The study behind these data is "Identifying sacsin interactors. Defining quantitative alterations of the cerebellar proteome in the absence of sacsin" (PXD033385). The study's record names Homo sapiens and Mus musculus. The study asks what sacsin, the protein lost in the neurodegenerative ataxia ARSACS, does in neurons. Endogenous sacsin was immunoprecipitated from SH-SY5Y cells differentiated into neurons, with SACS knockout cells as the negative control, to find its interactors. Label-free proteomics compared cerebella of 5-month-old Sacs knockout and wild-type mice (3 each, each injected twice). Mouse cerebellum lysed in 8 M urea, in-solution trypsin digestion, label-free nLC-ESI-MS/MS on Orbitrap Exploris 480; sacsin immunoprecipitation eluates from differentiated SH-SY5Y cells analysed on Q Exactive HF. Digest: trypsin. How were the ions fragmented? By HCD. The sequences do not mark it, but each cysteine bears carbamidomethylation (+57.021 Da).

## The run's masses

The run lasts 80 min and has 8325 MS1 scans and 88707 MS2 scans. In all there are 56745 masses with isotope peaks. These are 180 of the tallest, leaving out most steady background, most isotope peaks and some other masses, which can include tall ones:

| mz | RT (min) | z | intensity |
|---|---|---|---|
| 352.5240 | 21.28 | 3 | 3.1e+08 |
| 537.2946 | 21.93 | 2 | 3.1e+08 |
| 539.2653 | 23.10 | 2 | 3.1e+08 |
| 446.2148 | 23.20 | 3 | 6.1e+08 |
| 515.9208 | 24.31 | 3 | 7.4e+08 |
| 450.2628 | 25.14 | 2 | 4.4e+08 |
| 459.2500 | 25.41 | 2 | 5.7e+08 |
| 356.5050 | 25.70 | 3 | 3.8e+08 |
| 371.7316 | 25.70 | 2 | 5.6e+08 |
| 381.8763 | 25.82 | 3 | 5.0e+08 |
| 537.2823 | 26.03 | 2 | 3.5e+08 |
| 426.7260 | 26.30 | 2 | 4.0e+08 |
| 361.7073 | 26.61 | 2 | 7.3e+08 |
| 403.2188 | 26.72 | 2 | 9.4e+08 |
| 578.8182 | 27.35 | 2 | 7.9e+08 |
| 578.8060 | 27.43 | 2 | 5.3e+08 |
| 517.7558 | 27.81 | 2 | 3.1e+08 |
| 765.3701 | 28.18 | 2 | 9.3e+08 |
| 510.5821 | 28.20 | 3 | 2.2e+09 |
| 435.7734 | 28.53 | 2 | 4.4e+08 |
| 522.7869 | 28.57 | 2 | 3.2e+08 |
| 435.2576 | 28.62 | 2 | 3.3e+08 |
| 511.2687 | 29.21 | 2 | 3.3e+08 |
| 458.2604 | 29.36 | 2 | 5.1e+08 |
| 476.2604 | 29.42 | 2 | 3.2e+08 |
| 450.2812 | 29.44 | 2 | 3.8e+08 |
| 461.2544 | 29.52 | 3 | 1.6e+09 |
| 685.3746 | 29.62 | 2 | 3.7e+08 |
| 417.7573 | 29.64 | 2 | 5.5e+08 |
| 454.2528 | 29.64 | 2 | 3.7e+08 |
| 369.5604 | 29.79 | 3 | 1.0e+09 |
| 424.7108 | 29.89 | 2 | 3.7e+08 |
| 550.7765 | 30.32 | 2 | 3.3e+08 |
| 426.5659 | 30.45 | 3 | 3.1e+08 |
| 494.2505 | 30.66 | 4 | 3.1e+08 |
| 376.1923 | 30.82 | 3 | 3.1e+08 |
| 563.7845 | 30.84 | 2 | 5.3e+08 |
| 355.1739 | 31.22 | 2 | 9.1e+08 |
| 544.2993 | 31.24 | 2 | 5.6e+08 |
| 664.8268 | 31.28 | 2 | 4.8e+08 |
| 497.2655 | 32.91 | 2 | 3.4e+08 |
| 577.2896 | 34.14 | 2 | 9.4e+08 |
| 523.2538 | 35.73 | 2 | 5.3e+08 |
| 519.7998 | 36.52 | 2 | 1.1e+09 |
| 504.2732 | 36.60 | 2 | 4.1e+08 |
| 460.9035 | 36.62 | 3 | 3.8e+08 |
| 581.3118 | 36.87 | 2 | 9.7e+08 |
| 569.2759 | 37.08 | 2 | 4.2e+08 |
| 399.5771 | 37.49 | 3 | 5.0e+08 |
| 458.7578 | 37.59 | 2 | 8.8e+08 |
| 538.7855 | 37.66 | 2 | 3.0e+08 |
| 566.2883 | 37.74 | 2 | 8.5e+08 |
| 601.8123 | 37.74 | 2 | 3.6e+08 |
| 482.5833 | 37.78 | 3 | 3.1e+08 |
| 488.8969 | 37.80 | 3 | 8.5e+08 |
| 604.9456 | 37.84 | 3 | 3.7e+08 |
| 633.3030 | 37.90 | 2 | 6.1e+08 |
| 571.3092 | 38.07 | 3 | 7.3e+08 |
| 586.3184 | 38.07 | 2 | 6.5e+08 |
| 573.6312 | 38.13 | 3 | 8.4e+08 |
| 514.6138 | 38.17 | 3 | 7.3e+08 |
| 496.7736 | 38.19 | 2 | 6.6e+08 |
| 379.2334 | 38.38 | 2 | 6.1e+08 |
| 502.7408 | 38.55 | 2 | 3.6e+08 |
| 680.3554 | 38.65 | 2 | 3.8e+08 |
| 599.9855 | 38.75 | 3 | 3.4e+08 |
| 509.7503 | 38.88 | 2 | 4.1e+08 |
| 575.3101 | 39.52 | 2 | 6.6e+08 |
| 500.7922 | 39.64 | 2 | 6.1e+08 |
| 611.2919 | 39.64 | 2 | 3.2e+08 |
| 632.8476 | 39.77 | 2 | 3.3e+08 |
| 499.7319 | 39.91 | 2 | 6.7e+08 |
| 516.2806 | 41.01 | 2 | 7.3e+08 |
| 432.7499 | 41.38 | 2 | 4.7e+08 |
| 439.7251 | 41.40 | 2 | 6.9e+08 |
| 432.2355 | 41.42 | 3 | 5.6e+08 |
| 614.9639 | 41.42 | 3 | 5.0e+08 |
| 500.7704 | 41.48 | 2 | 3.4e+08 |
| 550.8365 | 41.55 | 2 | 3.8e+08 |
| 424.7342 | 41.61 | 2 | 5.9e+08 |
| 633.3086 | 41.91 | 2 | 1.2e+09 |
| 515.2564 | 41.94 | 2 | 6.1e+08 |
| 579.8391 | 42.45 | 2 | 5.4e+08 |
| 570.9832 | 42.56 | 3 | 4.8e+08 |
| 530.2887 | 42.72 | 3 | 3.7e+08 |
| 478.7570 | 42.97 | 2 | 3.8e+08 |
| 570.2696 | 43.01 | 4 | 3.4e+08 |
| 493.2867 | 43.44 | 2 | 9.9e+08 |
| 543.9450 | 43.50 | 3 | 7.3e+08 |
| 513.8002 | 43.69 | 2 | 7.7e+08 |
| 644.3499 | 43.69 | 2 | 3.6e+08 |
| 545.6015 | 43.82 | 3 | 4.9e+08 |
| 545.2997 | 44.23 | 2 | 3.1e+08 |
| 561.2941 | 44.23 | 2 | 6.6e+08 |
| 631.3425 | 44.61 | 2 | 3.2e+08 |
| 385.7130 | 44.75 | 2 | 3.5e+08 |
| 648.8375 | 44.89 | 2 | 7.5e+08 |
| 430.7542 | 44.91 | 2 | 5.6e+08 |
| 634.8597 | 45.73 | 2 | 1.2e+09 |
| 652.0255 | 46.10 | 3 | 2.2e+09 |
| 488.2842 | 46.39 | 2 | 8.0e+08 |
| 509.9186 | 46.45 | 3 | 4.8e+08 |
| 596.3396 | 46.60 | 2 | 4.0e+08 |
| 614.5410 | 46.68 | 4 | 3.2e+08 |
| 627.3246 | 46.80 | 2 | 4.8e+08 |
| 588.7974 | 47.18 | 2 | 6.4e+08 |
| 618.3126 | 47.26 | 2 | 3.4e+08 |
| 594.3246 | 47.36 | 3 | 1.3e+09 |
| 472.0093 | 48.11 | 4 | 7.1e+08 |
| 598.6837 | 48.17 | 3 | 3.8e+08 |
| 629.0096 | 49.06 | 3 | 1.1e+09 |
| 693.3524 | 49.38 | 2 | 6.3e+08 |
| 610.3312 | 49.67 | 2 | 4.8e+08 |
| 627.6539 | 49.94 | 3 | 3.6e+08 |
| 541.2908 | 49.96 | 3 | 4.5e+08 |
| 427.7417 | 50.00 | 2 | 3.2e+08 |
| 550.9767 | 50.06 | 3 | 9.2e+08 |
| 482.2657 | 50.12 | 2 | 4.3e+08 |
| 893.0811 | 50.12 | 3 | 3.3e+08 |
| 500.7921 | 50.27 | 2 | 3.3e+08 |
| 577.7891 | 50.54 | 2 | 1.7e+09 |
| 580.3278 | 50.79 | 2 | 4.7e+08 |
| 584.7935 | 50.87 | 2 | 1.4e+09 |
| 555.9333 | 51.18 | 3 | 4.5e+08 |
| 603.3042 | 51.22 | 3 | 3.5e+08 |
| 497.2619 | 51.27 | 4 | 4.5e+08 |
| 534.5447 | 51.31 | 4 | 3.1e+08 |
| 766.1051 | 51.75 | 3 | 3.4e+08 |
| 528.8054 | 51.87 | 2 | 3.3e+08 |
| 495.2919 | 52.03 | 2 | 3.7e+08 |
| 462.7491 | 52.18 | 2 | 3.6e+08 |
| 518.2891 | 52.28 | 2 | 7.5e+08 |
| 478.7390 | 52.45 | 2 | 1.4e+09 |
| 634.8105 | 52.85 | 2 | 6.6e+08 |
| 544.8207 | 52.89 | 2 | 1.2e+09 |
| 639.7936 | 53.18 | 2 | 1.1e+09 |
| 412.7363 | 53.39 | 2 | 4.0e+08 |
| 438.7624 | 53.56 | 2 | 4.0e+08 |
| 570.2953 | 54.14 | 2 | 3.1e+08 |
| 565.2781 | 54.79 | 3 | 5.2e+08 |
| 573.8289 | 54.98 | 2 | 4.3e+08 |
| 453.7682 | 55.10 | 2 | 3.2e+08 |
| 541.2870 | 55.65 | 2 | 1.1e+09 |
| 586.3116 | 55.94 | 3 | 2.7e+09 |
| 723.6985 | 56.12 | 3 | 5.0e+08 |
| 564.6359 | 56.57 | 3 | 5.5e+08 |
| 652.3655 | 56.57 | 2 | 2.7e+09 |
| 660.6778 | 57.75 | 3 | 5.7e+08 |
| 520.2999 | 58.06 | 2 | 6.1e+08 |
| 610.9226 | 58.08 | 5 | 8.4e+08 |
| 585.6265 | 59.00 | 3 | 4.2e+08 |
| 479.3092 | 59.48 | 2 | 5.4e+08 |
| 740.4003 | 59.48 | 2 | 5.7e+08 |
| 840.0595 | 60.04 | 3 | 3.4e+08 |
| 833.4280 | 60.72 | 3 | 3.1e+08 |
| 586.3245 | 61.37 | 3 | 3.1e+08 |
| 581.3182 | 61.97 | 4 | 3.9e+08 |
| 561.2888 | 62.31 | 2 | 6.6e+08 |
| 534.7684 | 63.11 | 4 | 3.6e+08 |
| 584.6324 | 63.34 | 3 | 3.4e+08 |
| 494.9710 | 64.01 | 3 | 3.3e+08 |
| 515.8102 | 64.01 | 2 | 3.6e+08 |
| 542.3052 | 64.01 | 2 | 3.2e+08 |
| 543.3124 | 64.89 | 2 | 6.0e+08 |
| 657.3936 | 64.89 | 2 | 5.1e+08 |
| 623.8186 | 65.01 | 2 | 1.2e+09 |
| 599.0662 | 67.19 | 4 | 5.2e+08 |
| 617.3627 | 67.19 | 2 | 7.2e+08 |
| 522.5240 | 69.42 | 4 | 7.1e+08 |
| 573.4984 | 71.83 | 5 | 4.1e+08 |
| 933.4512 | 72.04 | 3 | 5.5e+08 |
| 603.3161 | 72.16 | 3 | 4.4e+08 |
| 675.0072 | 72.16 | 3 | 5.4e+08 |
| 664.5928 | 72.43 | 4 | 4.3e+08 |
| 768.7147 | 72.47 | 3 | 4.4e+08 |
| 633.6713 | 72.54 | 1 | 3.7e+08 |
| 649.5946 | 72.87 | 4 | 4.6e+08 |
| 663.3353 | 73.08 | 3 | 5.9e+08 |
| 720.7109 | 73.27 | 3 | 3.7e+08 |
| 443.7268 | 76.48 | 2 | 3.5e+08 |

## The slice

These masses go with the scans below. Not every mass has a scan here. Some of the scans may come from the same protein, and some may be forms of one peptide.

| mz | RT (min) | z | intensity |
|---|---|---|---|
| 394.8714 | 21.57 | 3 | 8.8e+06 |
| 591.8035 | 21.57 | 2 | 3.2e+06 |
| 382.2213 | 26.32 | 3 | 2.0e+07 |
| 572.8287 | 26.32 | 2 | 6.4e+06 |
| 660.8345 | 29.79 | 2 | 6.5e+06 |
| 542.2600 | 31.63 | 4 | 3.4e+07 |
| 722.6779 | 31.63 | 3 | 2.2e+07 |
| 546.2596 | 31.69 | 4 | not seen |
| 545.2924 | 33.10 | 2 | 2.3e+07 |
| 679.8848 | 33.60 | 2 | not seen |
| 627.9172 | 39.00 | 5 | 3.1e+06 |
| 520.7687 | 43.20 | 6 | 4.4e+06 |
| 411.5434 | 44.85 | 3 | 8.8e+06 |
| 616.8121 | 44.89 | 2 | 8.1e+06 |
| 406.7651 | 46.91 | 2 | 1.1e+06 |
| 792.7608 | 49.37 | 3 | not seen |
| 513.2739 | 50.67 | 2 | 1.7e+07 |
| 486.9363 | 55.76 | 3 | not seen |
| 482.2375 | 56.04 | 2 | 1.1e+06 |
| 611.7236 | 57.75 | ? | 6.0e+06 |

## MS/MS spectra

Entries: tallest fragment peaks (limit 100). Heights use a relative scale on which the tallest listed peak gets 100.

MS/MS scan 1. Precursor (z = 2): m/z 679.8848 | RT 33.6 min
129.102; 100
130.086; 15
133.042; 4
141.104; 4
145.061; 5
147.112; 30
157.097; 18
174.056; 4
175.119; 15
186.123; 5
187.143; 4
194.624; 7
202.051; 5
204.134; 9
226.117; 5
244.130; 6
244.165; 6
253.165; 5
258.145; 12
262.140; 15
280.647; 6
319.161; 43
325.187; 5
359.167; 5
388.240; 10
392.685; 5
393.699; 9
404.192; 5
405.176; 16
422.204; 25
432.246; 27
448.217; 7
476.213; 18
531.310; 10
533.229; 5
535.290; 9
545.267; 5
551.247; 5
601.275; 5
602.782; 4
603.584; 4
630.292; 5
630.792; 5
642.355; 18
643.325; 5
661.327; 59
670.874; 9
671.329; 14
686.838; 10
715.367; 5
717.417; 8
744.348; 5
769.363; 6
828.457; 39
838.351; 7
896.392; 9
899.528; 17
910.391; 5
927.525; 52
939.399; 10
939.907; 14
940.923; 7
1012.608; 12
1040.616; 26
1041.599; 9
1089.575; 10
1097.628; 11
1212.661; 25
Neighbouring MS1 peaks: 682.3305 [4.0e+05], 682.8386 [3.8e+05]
Assignments: 147.112 -> y1 | 262.140 -> y2 | 319.161 -> y3 | 432.246 -> y4 | 531.310 -> y5 | 717.417 -> y7 | 1089.575 -> y11 | 642.355 -> b6 | 828.457 -> b8 | 927.525 -> b9 | 1040.616 -> b10 | 1097.628 -> b11 | 1212.661 -> b12 | 129.102 -> y1-H2O | 130.086 -> y1-NH3 | 244.130 -> y2-H2O | 253.165 -> b2-NH3 | 899.528 -> a9 | 1012.608 -> a10 | 670.874 -> parent-H2O^2 | 258.145 -> internal-SIG
Ranked matches:
- LRSIGDSVVIGDK [very strong, 99%]
From: Inositol 1,4,5-trisphosphate-gated calcium channel ITPR1 (Itpr1, P11881)

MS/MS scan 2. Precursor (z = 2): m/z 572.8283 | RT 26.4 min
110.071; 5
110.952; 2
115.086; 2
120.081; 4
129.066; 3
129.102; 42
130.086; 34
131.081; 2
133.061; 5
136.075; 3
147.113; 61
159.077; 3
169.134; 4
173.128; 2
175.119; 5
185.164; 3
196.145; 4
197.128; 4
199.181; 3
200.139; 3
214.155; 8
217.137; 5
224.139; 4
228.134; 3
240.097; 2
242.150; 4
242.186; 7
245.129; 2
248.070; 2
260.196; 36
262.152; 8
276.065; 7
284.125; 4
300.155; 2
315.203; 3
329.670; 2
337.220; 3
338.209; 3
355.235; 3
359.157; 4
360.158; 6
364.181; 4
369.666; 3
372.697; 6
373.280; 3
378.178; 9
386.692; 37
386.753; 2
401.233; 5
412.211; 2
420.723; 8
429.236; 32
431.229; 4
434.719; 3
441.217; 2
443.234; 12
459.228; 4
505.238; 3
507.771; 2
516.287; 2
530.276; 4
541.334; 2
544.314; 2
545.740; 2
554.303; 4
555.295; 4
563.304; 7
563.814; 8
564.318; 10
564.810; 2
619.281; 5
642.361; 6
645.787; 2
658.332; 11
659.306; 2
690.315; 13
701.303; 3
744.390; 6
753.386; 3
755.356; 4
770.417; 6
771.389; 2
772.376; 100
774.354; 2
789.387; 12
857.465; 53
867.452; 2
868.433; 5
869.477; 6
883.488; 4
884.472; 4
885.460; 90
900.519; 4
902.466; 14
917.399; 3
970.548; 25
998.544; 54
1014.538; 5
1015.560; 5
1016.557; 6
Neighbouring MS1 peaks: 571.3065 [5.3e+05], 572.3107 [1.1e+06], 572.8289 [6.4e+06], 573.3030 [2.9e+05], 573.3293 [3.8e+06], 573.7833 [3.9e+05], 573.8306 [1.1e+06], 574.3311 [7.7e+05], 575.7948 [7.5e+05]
Assignments: 147.113 -> y1 | 260.196 -> y2 | 373.280 -> y3 | 900.519 -> y7 | 516.287 -> y8^2 | 245.129 -> b2 | 401.233 -> b3 | 530.276 -> b4 | 658.332 -> b5 | 329.670 -> b5^2 | 772.376 -> b6 | 386.692 -> b6^2 | 885.460 -> b7 | 443.234 -> b7^2 | 998.544 -> b8 | 129.102 -> y1-H2O | 130.086 -> y1-NH3 | 242.186 -> y2-H2O | 1014.538 -> y8-NH3 | 507.771 -> y8-NH3^2 | 755.356 -> b6-NH3 | 378.178 -> b6-NH3^2 | 867.452 -> b7-H2O | 868.433 -> b7-NH3 | 434.719 -> b7-NH3^2 | 217.137 -> a2 | 857.465 -> a7 | 970.548 -> a8 | 564.318 -> parent-NH3^2 | 200.139 -> internal-NI-CO | 228.134 -> internal-NI
Ranked matches:
- LMREQNILK [very strong, 99%]
From: Inositol 1,4,5-trisphosphate-gated calcium channel ITPR1 (Itpr1, P11881) (or a close relative)

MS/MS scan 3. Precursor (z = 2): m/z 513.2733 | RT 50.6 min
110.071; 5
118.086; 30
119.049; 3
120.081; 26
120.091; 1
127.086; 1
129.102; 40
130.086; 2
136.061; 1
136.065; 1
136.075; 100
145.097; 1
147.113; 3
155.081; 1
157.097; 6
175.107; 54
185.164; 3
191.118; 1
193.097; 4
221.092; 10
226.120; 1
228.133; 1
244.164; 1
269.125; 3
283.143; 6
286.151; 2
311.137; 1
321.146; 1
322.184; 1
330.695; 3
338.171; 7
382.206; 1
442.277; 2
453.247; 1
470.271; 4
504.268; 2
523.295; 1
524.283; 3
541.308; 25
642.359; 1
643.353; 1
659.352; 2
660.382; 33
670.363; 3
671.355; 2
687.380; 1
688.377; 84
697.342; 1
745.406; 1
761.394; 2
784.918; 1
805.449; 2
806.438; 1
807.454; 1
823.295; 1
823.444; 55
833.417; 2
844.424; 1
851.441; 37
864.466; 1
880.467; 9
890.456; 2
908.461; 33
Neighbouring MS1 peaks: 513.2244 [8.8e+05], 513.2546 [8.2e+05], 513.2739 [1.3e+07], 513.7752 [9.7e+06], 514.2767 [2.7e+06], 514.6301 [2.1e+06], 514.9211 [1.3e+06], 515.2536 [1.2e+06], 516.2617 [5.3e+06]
Assignments: 118.086 -> y1 | 175.107 -> y2 | 338.171 -> y3 | 286.151 -> b2 | 470.271 -> b4 | 541.308 -> b5 | 688.377 -> b6 | 851.441 -> b7 | 908.461 -> b8 | 157.097 -> y2-H2O | 269.125 -> b2-NH3 | 382.206 -> b3-NH3 | 453.247 -> b4-NH3 | 523.295 -> b5-H2O | 524.283 -> b5-NH3 | 670.363 -> b6-H2O | 671.355 -> b6-NH3 | 890.456 -> b8-H2O | 442.277 -> a4 | 660.382 -> a6 | 823.444 -> a7 | 880.467 -> a8 | 504.268 -> parent-H2O^2 | 193.097 -> internal-YG-CO | 221.092 -> internal-YG | 283.143 -> internal-FY-CO | 311.137 -> internal-FY | 120.081 -> imm(F) | 136.075 -> imm(Y)
Ranked matches:
- ERLAAFYGV [very strong, 99%]
From: Transportin-1 (Tnpo1, Q8BFY9) (or a close relative)

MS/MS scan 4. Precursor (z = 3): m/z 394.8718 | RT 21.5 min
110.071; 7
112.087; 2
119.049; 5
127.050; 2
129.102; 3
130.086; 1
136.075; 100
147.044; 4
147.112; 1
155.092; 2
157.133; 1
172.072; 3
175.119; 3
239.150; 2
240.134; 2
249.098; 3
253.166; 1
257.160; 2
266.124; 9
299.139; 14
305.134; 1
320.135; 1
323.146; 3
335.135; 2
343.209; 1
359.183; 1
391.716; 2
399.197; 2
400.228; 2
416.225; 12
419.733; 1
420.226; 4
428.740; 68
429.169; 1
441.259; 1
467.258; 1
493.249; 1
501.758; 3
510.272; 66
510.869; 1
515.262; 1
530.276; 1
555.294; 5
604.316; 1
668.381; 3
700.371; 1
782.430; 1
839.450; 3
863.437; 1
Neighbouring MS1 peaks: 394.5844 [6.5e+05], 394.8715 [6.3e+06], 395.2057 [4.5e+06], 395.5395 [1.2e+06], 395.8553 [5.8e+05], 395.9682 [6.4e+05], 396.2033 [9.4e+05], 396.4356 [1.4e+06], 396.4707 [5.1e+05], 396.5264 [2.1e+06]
Assignments: 175.119 -> y1 | 416.225 -> y4 | 343.209 -> y6^2 | 400.228 -> y7^2 | 428.740 -> y8^2 | 510.272 -> y9^2 | 399.197 -> y4-NH3 | 555.294 -> y5-NH3 | 668.381 -> y6-NH3 | 782.430 -> y7-NH3 | 391.716 -> y7-NH3^2 | 839.450 -> y8-NH3 | 419.733 -> y8-H2O^2 | 420.226 -> y8-NH3^2 | 501.758 -> y9-NH3^2 | 299.139 -> a2 | 172.072 -> internal-GN | 335.135 -> internal-YGN | 441.259 -> internal-GNIR | 112.087 -> imm(R-NH3) | 136.075 -> imm(Y)
Ranked matches:
- YYGNIRPSGR [very strong, 99%]
From: Inositol 1,4,5-trisphosphate-gated calcium channel ITPR1 (Itpr1, P11881)

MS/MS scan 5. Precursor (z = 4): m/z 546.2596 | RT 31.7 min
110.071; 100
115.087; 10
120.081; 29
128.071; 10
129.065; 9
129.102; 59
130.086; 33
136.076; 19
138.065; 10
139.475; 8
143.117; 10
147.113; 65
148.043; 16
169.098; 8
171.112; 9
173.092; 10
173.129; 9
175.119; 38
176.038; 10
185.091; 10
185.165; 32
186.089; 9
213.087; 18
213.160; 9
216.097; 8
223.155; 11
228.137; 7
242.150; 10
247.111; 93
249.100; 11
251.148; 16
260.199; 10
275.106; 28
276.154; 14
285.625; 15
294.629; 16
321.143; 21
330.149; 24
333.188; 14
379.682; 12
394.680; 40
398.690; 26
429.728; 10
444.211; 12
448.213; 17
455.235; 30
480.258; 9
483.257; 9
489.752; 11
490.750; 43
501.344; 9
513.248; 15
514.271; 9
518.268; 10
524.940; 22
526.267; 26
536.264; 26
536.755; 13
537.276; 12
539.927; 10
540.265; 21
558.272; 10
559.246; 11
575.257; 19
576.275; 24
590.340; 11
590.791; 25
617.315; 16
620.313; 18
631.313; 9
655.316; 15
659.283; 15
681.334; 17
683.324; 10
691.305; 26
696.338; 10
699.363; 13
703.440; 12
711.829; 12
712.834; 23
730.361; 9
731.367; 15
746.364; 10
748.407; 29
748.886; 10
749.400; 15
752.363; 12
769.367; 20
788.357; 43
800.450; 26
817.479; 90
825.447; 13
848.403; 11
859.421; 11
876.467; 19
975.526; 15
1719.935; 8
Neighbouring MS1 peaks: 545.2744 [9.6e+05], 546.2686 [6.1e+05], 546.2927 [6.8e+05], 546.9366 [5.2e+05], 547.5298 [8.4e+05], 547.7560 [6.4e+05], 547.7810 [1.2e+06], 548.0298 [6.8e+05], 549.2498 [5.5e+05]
Assignments: 175.119 -> y1 | 333.188 -> y3 | 448.213 -> y4 | 576.275 -> y5 | 691.305 -> y6 | 788.357 -> y7 | 394.680 -> y7^2 | 251.148 -> b2 | 480.258 -> b5 | 398.690 -> b7^2 | 455.235 -> b8^2 | 490.750 -> b9^2 | 526.267 -> b10^2 | 590.791 -> b11^2 | 746.364 -> b14^2 | 536.264 -> b15^3 | 216.097 -> y4-NH3^2 | 558.272 -> y5-H2O | 559.246 -> y5-NH3 | 631.313 -> b12-H2O^2 | 223.155 -> a2 | 110.071 -> imm(H) | 136.076 -> imm(Y)
Ranked matches:
- HLATGH[Oxidation]YLAAEVDPDQDASR [weak, 50%]
- anything else [weak, 50%]
From: a variant or close relative of Inositol 1,4,5-trisphosphate-gated calcium channel ITPR1 (Itpr1, P11881), if the peptide is right

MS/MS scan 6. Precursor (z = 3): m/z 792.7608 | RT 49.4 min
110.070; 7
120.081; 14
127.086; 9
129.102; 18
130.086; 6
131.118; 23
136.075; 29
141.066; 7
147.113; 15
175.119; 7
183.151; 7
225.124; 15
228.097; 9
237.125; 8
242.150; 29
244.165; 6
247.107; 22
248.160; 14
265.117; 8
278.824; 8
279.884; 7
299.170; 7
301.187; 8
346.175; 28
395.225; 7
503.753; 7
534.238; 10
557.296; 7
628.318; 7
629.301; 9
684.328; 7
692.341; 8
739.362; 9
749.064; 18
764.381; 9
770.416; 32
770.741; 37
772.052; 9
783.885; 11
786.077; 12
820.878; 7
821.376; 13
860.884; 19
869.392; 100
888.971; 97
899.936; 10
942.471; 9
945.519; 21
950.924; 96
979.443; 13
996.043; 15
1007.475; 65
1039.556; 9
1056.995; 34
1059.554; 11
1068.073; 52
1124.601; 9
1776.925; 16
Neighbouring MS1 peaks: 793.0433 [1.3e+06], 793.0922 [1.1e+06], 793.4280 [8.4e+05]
Assignments: 147.113 -> y1 | 248.160 -> y2 | 395.225 -> y3 | 1776.925 -> y15 | 888.971 -> y15^2 | 945.519 -> y16^2 | 996.043 -> y17^2 | 1039.556 -> y18^2 | 1068.073 -> y19^2 | 242.150 -> b2 | 299.170 -> b3 | 129.102 -> y1-H2O | 130.086 -> y1-NH3 | 1059.554 -> y19-NH3^2 | 225.124 -> b2-NH3 | 120.081 -> imm(F) | 136.075 -> imm(Y)
Ranked matches:
- IQGSTIPINQARPNYNLTFTK [strong, 90%]
From: Mitochondrial 10-formyltetrahydrofolate dehydrogenase (Aldh1l2, Q8K009)

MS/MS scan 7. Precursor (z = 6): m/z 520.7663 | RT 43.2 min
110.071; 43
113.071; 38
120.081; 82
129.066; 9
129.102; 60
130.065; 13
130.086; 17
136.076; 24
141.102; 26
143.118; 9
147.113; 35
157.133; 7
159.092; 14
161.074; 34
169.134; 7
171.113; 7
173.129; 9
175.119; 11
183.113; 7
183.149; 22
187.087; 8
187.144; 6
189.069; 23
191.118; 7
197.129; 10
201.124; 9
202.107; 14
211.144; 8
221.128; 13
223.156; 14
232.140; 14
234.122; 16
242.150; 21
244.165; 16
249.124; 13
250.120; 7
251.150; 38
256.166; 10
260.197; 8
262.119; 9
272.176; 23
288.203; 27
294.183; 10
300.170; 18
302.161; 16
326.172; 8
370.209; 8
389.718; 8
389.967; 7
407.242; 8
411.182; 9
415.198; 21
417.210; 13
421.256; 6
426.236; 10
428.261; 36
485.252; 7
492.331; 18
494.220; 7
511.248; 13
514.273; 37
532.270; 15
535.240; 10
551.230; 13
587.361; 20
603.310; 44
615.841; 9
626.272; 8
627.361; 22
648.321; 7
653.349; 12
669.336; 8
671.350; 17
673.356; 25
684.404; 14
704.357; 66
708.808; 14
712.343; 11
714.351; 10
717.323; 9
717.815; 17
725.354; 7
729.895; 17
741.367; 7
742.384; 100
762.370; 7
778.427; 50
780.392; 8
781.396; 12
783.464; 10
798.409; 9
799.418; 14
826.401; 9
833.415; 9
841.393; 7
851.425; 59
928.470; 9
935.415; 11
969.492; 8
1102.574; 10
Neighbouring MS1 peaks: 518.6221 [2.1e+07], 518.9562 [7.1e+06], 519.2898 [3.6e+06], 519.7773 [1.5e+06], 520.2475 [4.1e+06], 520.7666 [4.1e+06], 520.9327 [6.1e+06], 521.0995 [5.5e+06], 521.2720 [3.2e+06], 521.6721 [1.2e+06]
Assignments: 147.113 -> y1 | 260.197 -> y2 | 587.361 -> y5 | 294.183 -> y5^2 | 1102.574 -> y9 | 615.841 -> y10^2 | 673.356 -> y11^2 | 729.895 -> y12^2 | 778.427 -> y13^2 | 251.150 -> b2 | 411.182 -> b3 | 626.272 -> b5 | 129.102 -> y1-H2O | 130.086 -> y1-NH3 | 494.220 -> b4-H2O | 717.323 -> b12-H2O^2 | 717.815 -> b12-NH3^2 | 223.156 -> a2 | 326.172 -> internal-PID | 426.236 -> internal-TNIP | 110.071 -> imm(H) | 159.092 -> imm(W)
Ranked matches:
- HLCTNTWVHSTNIPIDKEEEKPVMLK [strong, 90%]
From: Inositol 1,4,5-trisphosphate-gated calcium channel ITPR1 (Itpr1, P11881)
Probably co-isolated: GMFTAEDLR, 2+, precursor 520.25. Ions: 175.119 -> y1 | 189.069 -> b2 | 288.203 -> y2 | 532.270 -> y4 | 603.310 -> y5 | 704.357 -> y6 | 851.425 -> y7

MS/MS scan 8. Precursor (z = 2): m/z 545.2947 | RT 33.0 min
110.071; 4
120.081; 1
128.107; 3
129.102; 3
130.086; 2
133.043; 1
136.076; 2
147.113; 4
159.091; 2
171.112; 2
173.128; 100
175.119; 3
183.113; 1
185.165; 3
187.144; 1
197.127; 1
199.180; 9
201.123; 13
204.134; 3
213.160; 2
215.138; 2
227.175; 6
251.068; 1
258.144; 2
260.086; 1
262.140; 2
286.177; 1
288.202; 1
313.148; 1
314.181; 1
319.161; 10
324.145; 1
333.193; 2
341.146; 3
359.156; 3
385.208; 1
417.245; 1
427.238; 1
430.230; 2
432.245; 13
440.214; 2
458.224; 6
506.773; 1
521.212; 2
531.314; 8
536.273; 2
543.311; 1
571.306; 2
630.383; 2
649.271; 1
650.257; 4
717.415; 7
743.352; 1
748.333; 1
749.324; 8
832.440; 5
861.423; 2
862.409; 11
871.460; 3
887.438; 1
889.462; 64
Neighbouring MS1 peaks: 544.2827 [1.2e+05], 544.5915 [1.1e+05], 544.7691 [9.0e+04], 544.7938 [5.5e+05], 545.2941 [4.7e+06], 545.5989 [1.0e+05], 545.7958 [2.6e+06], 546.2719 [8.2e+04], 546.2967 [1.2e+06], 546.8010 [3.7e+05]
Relative to scan 1, this peptide measures about 269.18 Da lighter. The peaks in common include that scan's y1, y2, y3, y4, y5 and y7.
Assignments: 147.113 -> y1 | 262.140 -> y2 | 319.161 -> y3 | 432.245 -> y4 | 531.314 -> y5 | 630.383 -> y6 | 717.415 -> y7 | 832.440 -> y8 | 889.462 -> y9 | 201.123 -> b2 | 258.144 -> b3 | 129.102 -> y1-H2O | 130.086 -> y1-NH3 | 871.460 -> y9-H2O | 183.113 -> b2-H2O | 173.128 -> a2 | 171.112 -> internal-IG | 185.165 -> internal-VI-CO | 213.160 -> internal-VI | 260.086 -> internal-GDS | 286.177 -> internal-SVV | 359.156 -> internal-GDSV | 385.208 -> internal-VIGD
Ranked matches:
- SIGDSVVIGDK [very strong, 99%]
From: Inositol 1,4,5-trisphosphate-gated calcium channel ITPR1 (Itpr1, P11881)

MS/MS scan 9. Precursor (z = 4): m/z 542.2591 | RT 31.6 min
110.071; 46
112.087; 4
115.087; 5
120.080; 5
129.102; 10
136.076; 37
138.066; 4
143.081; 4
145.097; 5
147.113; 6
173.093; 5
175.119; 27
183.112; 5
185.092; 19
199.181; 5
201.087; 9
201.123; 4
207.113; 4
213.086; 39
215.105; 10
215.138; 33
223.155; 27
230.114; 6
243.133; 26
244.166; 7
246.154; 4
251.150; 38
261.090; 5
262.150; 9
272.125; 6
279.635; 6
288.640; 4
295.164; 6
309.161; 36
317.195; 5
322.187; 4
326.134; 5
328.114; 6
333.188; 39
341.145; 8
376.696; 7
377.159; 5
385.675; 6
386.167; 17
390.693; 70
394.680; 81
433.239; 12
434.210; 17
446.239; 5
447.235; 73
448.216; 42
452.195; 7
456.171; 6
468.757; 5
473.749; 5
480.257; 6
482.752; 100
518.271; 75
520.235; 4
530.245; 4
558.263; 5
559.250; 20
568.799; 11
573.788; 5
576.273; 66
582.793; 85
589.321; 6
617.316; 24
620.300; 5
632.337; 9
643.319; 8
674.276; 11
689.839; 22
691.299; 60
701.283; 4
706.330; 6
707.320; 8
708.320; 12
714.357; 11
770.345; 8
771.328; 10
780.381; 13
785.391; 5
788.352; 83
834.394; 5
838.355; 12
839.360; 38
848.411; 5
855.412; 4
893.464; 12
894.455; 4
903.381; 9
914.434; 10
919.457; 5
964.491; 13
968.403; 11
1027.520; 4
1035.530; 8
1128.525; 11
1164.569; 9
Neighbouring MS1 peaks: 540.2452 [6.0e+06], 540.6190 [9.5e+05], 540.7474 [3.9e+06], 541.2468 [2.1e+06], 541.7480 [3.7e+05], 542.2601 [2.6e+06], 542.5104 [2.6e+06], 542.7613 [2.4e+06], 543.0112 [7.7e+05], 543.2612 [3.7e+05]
Assignments: 175.119 -> y1 | 262.150 -> y2 | 333.188 -> y3 | 448.216 -> y4 | 576.273 -> y5 | 288.640 -> y5^2 | 691.299 -> y6 | 788.352 -> y7 | 394.680 -> y7^2 | 903.381 -> y8 | 452.195 -> y8^2 | 251.150 -> b2 | 322.187 -> b3 | 480.257 -> b5 | 617.316 -> b6 | 309.161 -> b6^2 | 780.381 -> b7 | 390.693 -> b7^2 | 893.464 -> b8 | 447.235 -> b8^2 | 964.491 -> b9 | 482.752 -> b9^2 | 1035.530 -> b10 | 518.271 -> b10^2 | 1164.569 -> b11 | 582.793 -> b11^2 | 689.839 -> b13^2 | 558.263 -> y5-H2O | 559.250 -> y5-NH3 | 279.635 -> y5-H2O^2 | 674.276 -> y6-NH3 | 770.345 -> y7-H2O | 771.328 -> y7-NH3 | 385.675 -> y7-H2O^2 | 386.167 -> y7-NH3^2 | 473.749 -> b9-H2O^2 | 573.788 -> b11-H2O^2 | 223.155 -> a2 | 589.321 -> a6 | 115.087 -> internal-AA-CO | 143.081 -> internal-AA | 145.097 -> internal-AT-CO | 173.093 -> internal-AT | 185.092 -> internal-DP-CO | 201.087 -> internal-AE | 213.086 -> internal-DP | 215.105 -> internal-VD | 230.114 -> internal-ATG | 272.125 -> internal-AAE | 328.114 -> internal-DPD | 341.145 -> internal-PDQ | 456.171 -> internal-DPDQ | 110.071 -> imm(H) | 112.087 -> imm(R-NH3) | 136.076 -> imm(Y)
Ranked matches:
- HLATGHYLAAEVDPDQDASR [very strong, 99%]
From: a variant or close relative of Inositol 1,4,5-trisphosphate-gated calcium channel ITPR1 (Itpr1, P11881)

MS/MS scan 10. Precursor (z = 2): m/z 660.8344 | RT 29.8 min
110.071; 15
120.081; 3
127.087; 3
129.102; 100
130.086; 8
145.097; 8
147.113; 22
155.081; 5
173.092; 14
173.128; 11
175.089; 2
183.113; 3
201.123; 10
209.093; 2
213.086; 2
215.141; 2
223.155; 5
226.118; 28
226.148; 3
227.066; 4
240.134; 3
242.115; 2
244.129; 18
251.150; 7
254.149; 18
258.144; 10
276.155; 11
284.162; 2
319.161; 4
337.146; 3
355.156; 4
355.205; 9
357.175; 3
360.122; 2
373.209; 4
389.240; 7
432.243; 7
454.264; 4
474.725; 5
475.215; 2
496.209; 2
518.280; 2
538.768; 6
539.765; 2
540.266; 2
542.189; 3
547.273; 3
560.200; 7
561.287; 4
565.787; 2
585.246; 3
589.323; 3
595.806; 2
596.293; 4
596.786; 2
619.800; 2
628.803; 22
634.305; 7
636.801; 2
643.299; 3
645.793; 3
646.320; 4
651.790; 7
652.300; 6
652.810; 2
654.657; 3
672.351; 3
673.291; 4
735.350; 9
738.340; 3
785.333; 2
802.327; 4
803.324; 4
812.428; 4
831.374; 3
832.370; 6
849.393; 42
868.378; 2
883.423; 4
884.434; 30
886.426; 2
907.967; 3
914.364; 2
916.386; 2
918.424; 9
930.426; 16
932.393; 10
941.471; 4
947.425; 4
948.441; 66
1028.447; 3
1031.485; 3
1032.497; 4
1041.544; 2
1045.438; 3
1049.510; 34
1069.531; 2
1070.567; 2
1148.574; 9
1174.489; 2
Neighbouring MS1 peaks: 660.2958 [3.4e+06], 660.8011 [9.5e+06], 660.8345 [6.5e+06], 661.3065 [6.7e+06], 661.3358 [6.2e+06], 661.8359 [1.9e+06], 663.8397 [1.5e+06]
Assignments: 147.113 -> y1 | 319.161 -> y3 | 432.243 -> y4 | 547.273 -> y5 | 634.305 -> y6 | 735.350 -> y7 | 849.393 -> y8 | 1049.510 -> y10 | 1148.574 -> y11 | 173.092 -> b2 | 373.209 -> b4 | 129.102 -> y1-H2O | 130.086 -> y1-NH3 | 244.129 -> y2-H2O | 831.374 -> y8-H2O | 832.370 -> y8-NH3 | 565.787 -> y11-H2O^2 | 155.081 -> b2-H2O | 254.149 -> b3-H2O | 454.264 -> b5-H2O | 145.097 -> a2
Ranked matches:
- ATVTVNTSDLGN[Deamidated]K [very strong, 98%]
From: Inositol 1,4,5-trisphosphate-gated calcium channel ITPR1 (Itpr1, P11881)

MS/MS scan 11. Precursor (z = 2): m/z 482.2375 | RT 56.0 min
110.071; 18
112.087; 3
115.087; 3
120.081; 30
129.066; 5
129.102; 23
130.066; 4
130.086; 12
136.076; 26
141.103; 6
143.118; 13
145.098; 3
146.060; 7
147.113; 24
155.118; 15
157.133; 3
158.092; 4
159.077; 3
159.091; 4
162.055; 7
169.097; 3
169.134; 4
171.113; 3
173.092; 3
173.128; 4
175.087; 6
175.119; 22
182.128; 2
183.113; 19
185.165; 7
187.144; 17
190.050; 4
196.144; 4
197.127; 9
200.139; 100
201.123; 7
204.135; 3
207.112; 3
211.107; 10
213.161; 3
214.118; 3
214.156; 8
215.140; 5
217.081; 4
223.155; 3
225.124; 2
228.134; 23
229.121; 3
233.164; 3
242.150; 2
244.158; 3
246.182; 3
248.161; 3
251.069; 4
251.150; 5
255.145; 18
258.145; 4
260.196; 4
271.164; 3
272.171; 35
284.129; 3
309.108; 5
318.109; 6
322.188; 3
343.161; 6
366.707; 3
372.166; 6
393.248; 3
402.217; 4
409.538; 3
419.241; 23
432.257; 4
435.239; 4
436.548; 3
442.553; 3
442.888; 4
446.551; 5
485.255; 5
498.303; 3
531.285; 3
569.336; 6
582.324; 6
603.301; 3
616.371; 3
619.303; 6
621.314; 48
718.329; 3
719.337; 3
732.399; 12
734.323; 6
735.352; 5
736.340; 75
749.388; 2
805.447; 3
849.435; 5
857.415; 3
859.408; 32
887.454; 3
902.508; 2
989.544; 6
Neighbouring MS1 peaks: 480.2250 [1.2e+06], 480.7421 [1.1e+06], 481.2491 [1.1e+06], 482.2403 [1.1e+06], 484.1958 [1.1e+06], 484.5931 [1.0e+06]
Assignments: 175.119 -> y1 | 272.171 -> y2 | 419.241 -> y3 | 621.314 -> y4 | 736.340 -> y5 | 228.134 -> b2 | 343.161 -> b3 | 158.092 -> y1-NH3 | 255.145 -> y2-NH3 | 402.217 -> y3-NH3 | 603.301 -> y4-H2O | 718.329 -> y5-H2O | 211.107 -> b2-NH3 | 200.139 -> a2 | 318.109 -> internal-DW[Oxidation] | 112.087 -> imm(R-NH3) | 120.081 -> imm(F) | 159.091 -> imm(W)
Ranked matches:
- NLDW[Oxidation]FPR [moderate, 75%]
- anything else [very weak, 25%]
From: Inositol 1,4,5-trisphosphate-gated calcium channel ITPR1 (Itpr1, P11881) (or a close relative), if the peptide is right

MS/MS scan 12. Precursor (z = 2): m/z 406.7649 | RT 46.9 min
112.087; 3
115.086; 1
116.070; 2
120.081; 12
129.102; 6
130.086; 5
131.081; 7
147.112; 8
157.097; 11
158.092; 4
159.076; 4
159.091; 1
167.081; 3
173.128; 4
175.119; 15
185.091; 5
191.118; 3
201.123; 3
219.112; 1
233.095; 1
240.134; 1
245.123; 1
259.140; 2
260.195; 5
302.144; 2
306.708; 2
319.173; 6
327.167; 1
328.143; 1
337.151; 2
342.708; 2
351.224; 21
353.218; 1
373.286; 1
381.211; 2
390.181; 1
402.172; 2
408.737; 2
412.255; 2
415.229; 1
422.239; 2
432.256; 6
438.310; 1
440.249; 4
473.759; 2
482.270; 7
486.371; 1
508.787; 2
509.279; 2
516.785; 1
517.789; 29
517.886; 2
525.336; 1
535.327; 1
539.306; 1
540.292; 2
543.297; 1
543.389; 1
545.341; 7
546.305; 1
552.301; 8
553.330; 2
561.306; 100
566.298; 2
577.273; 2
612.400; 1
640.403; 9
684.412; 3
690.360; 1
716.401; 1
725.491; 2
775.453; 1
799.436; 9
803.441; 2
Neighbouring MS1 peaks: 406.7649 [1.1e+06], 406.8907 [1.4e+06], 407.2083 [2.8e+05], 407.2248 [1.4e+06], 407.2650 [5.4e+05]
Assignments: 147.112 -> y1 | 260.195 -> y2 | 373.286 -> y3 | 486.371 -> y4 | 543.389 -> y5 | 612.400 -> y6 | 306.708 -> y6^2 | 725.491 -> y7 | 201.123 -> b2 | 327.167 -> b4 | 440.249 -> b5 | 553.330 -> b6 | 129.102 -> y1-H2O | 130.086 -> y1-NH3 | 422.239 -> b5-H2O | 535.327 -> b6-H2O | 173.128 -> a2 | 412.255 -> a5 | 525.336 -> a6
Ranked matches:
- SLS[Dehydrated]GLILK [weak, 40%]
- anything else [weak, 60%]
From: Transportin-1 (Tnpo1, Q8BFY9) (or a close relative), if the peptide is right

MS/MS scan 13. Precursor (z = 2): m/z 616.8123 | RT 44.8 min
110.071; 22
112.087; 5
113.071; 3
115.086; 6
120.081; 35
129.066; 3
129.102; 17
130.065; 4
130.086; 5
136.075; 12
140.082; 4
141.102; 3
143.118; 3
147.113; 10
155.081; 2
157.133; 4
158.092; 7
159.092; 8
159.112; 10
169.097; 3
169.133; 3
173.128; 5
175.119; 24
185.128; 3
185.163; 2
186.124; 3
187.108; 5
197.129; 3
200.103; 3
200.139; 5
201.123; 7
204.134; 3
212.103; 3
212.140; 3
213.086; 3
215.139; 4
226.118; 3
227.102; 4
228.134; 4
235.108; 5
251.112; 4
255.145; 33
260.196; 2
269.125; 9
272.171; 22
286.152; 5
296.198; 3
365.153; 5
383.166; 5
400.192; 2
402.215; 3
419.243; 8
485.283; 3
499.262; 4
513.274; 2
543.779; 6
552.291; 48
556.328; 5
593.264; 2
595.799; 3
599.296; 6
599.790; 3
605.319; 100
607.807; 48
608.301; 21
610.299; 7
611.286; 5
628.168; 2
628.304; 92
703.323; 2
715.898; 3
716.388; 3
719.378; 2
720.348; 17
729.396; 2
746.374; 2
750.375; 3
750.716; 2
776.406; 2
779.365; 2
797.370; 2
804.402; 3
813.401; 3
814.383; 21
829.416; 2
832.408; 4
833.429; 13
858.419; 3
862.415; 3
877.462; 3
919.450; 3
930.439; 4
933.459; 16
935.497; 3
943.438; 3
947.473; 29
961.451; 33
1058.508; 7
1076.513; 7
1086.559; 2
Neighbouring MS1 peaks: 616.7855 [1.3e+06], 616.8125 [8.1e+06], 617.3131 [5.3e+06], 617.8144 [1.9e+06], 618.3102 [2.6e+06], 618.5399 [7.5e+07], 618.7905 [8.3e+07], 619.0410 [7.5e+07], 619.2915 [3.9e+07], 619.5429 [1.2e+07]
Assignments: 175.119 -> y1 | 272.171 -> y2 | 419.243 -> y3 | 605.319 -> y4 | 720.348 -> y5 | 833.429 -> y6 | 947.473 -> y7 | 552.291 -> y8^2 | 286.152 -> b2 | 400.192 -> b3 | 513.274 -> b4 | 628.304 -> b5 | 814.383 -> b6 | 961.451 -> b7 | 1058.508 -> b8 | 158.092 -> y1-NH3 | 255.145 -> y2-NH3 | 402.215 -> y3-NH3 | 703.323 -> y5-NH3 | 930.439 -> y7-NH3 | 543.779 -> y8-NH3^2 | 269.125 -> b2-NH3 | 383.166 -> b3-NH3 | 610.299 -> b5-H2O | 943.438 -> b7-H2O | 485.283 -> a4 | 933.459 -> a7 | 607.807 -> parent-H2O^2 | 608.301 -> parent-NH3^2 | 200.139 -> internal-NL-CO | 228.134 -> internal-NL | 499.262 -> internal-RNLD | 112.087 -> imm(R-NH3) | 120.081 -> imm(F) | 159.092 -> imm(W)
Ranked matches:
- ERNLDWFPR [very strong, 99%]
From: Inositol 1,4,5-trisphosphate-gated calcium channel ITPR1 (Itpr1, P11881)

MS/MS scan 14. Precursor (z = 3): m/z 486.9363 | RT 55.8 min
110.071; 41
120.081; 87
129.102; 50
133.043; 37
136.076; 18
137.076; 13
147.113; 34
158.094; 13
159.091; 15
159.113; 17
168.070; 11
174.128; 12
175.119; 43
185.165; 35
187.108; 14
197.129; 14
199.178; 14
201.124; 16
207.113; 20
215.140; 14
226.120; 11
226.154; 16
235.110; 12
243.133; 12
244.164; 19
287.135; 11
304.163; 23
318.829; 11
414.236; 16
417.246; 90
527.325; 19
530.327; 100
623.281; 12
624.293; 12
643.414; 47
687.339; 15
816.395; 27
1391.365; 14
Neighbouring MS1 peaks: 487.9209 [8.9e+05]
Assignments: 175.119 -> y1 | 304.163 -> y2 | 417.246 -> y3 | 530.327 -> y4 | 643.414 -> y5 | 414.236 -> b4 | 527.325 -> b5 | 816.395 -> b7 | 158.094 -> y1-NH3 | 287.135 -> y2-NH3 | 215.140 -> internal-EI-CO | 243.133 -> internal-EI | 133.043 -> imm(C(cam))
Ranked matches:
- GKVEICELLLER [very strong, 98%]
From: Protein TANC1 (Tanc1, Q0VGY8)

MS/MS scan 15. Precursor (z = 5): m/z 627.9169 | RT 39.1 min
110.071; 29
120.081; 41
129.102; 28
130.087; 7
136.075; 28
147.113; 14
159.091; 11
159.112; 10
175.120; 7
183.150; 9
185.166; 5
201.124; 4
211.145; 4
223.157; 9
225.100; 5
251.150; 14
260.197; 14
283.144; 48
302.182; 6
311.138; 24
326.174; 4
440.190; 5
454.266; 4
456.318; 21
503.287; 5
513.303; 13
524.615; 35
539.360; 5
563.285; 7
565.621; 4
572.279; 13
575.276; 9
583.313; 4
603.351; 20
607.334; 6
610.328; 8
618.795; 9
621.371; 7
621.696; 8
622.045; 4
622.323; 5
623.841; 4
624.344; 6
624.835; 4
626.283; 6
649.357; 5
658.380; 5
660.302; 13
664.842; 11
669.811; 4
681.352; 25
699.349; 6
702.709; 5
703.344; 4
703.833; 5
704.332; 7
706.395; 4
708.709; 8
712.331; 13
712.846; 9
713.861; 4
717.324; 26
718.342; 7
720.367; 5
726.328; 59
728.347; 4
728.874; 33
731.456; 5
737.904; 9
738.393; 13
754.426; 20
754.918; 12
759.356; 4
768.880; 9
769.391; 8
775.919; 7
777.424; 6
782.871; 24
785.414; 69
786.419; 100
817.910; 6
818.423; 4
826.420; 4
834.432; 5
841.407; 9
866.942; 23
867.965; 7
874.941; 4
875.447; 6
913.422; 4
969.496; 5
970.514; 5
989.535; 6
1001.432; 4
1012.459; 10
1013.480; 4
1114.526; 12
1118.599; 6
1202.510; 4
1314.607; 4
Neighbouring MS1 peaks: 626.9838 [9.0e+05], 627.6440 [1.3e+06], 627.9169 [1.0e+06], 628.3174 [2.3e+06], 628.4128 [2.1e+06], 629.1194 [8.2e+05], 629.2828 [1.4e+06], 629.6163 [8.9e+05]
Against scan 7, this peptide measures about 15.99 Da heavier. Shared peaks include that scan's b2, b5, y1 and y2. Moved by the same mass, divided by the ion's charge: scan 7's y5 to 603.351, y5^2 to 302.182, y10^2 to 623.841, y11^2 to 681.352, y12^2 to 737.904.
Assignments: 147.113 -> y1 | 260.197 -> y2 | 603.351 -> y5 | 302.182 -> y5^2 | 731.456 -> y6 | 989.535 -> y8 | 623.841 -> y10^2 | 681.352 -> y11^2 | 737.904 -> y12^2 | 786.419 -> y13^2 | 524.615 -> y13^3 | 708.709 -> y18^3 | 875.447 -> y22^3 | 251.150 -> b2 | 626.283 -> b5 | 1012.459 -> b8 | 575.276 -> b9^2 | 618.795 -> b10^2 | 726.328 -> b12^2 | 782.871 -> b13^2 | 759.356 -> b19^3 | 129.102 -> y1-H2O | 130.087 -> y1-NH3 | 539.360 -> y5-CH4SO | 649.357 -> y11-CH4SO^2 | 754.426 -> y13-CH4SO^2 | 777.424 -> y13-H2O^2 | 660.302 -> b11-H2O^2 | 717.324 -> b12-H2O^2 | 223.157 -> a2 | 183.150 -> internal-IP-CO | 211.145 -> internal-IP | 225.100 -> internal-HS | 326.174 -> internal-PID | 440.190 -> internal-HSTN | 454.266 -> internal-PIDK | 583.313 -> internal-PIDKE | 110.071 -> imm(H) | 159.091 -> imm(W) | 624.344 -> y10^2 iso1
Ranked matches:
- HLCTNTWVHSTNIPIDKEEEKPVM[Oxidation]LK [very strong, 99%]
From: Inositol 1,4,5-trisphosphate-gated calcium channel ITPR1 (Itpr1, P11881)

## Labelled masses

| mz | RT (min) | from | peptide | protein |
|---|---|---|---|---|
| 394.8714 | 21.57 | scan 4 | YYGNIRPSGR | Itpr1 |
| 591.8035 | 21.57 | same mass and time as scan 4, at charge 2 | YYGNIRPSGR | Itpr1 |
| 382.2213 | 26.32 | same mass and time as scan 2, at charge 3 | LMREQNILK | Itpr1 (or a close relative) |
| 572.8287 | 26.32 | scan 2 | LMREQNILK | Itpr1 (or a close relative) |
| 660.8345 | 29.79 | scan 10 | ATVTVNTSDLGN[Deamidated]K | Itpr1 |
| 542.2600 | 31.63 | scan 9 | HLATGHYLAAEVDPDQDASR | a variant or close relative of Itpr1 |
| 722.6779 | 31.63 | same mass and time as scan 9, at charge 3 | HLATGHYLAAEVDPDQDASR | a variant or close relative of Itpr1 |
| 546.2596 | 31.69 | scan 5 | HLATGH[Oxidation]YLAAEVDPDQDASR (only a guess) | a variant or close relative of Itpr1, if the peptide is right |
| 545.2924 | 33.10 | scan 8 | SIGDSVVIGDK | Itpr1 |
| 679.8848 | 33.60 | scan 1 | LRSIGDSVVIGDK | Itpr1 |
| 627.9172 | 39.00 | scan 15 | HLCTNTWVHSTNIPIDKEEEKPVM[Oxidation]LK | Itpr1 |
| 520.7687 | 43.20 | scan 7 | HLCTNTWVHSTNIPIDKEEEKPVMLK | Itpr1 |
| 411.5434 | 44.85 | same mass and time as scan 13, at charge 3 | ERNLDWFPR | Itpr1 |
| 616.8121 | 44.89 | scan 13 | ERNLDWFPR | Itpr1 |
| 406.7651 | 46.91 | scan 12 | SLS[Dehydrated]GLILK (only a guess) | Tnpo1 (or a close relative), if the peptide is right |
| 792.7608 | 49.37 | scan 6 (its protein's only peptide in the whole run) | IQGSTIPINQARPNYNLTFTK | Aldh1l2 (rests on one peptide) |
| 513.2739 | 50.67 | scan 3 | ERLAAFYGV | Tnpo1 (or a close relative) |
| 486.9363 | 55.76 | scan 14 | GKVEICELLLER | Tanc1 |
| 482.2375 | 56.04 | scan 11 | NLDW[Oxidation]FPR (uncertain) | Itpr1 (or a close relative), if the peptide is right |
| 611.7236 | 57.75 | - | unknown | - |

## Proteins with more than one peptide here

- Scans 1, 2, 4, 7, 8, 9, 10, 13 and 15: 8 peptides of Inositol 1,4,5-trisphosphate-gated calcium channel ITPR1 (Itpr1, P11881) or of its close relatives. Scans 5 and 11 may belong here too.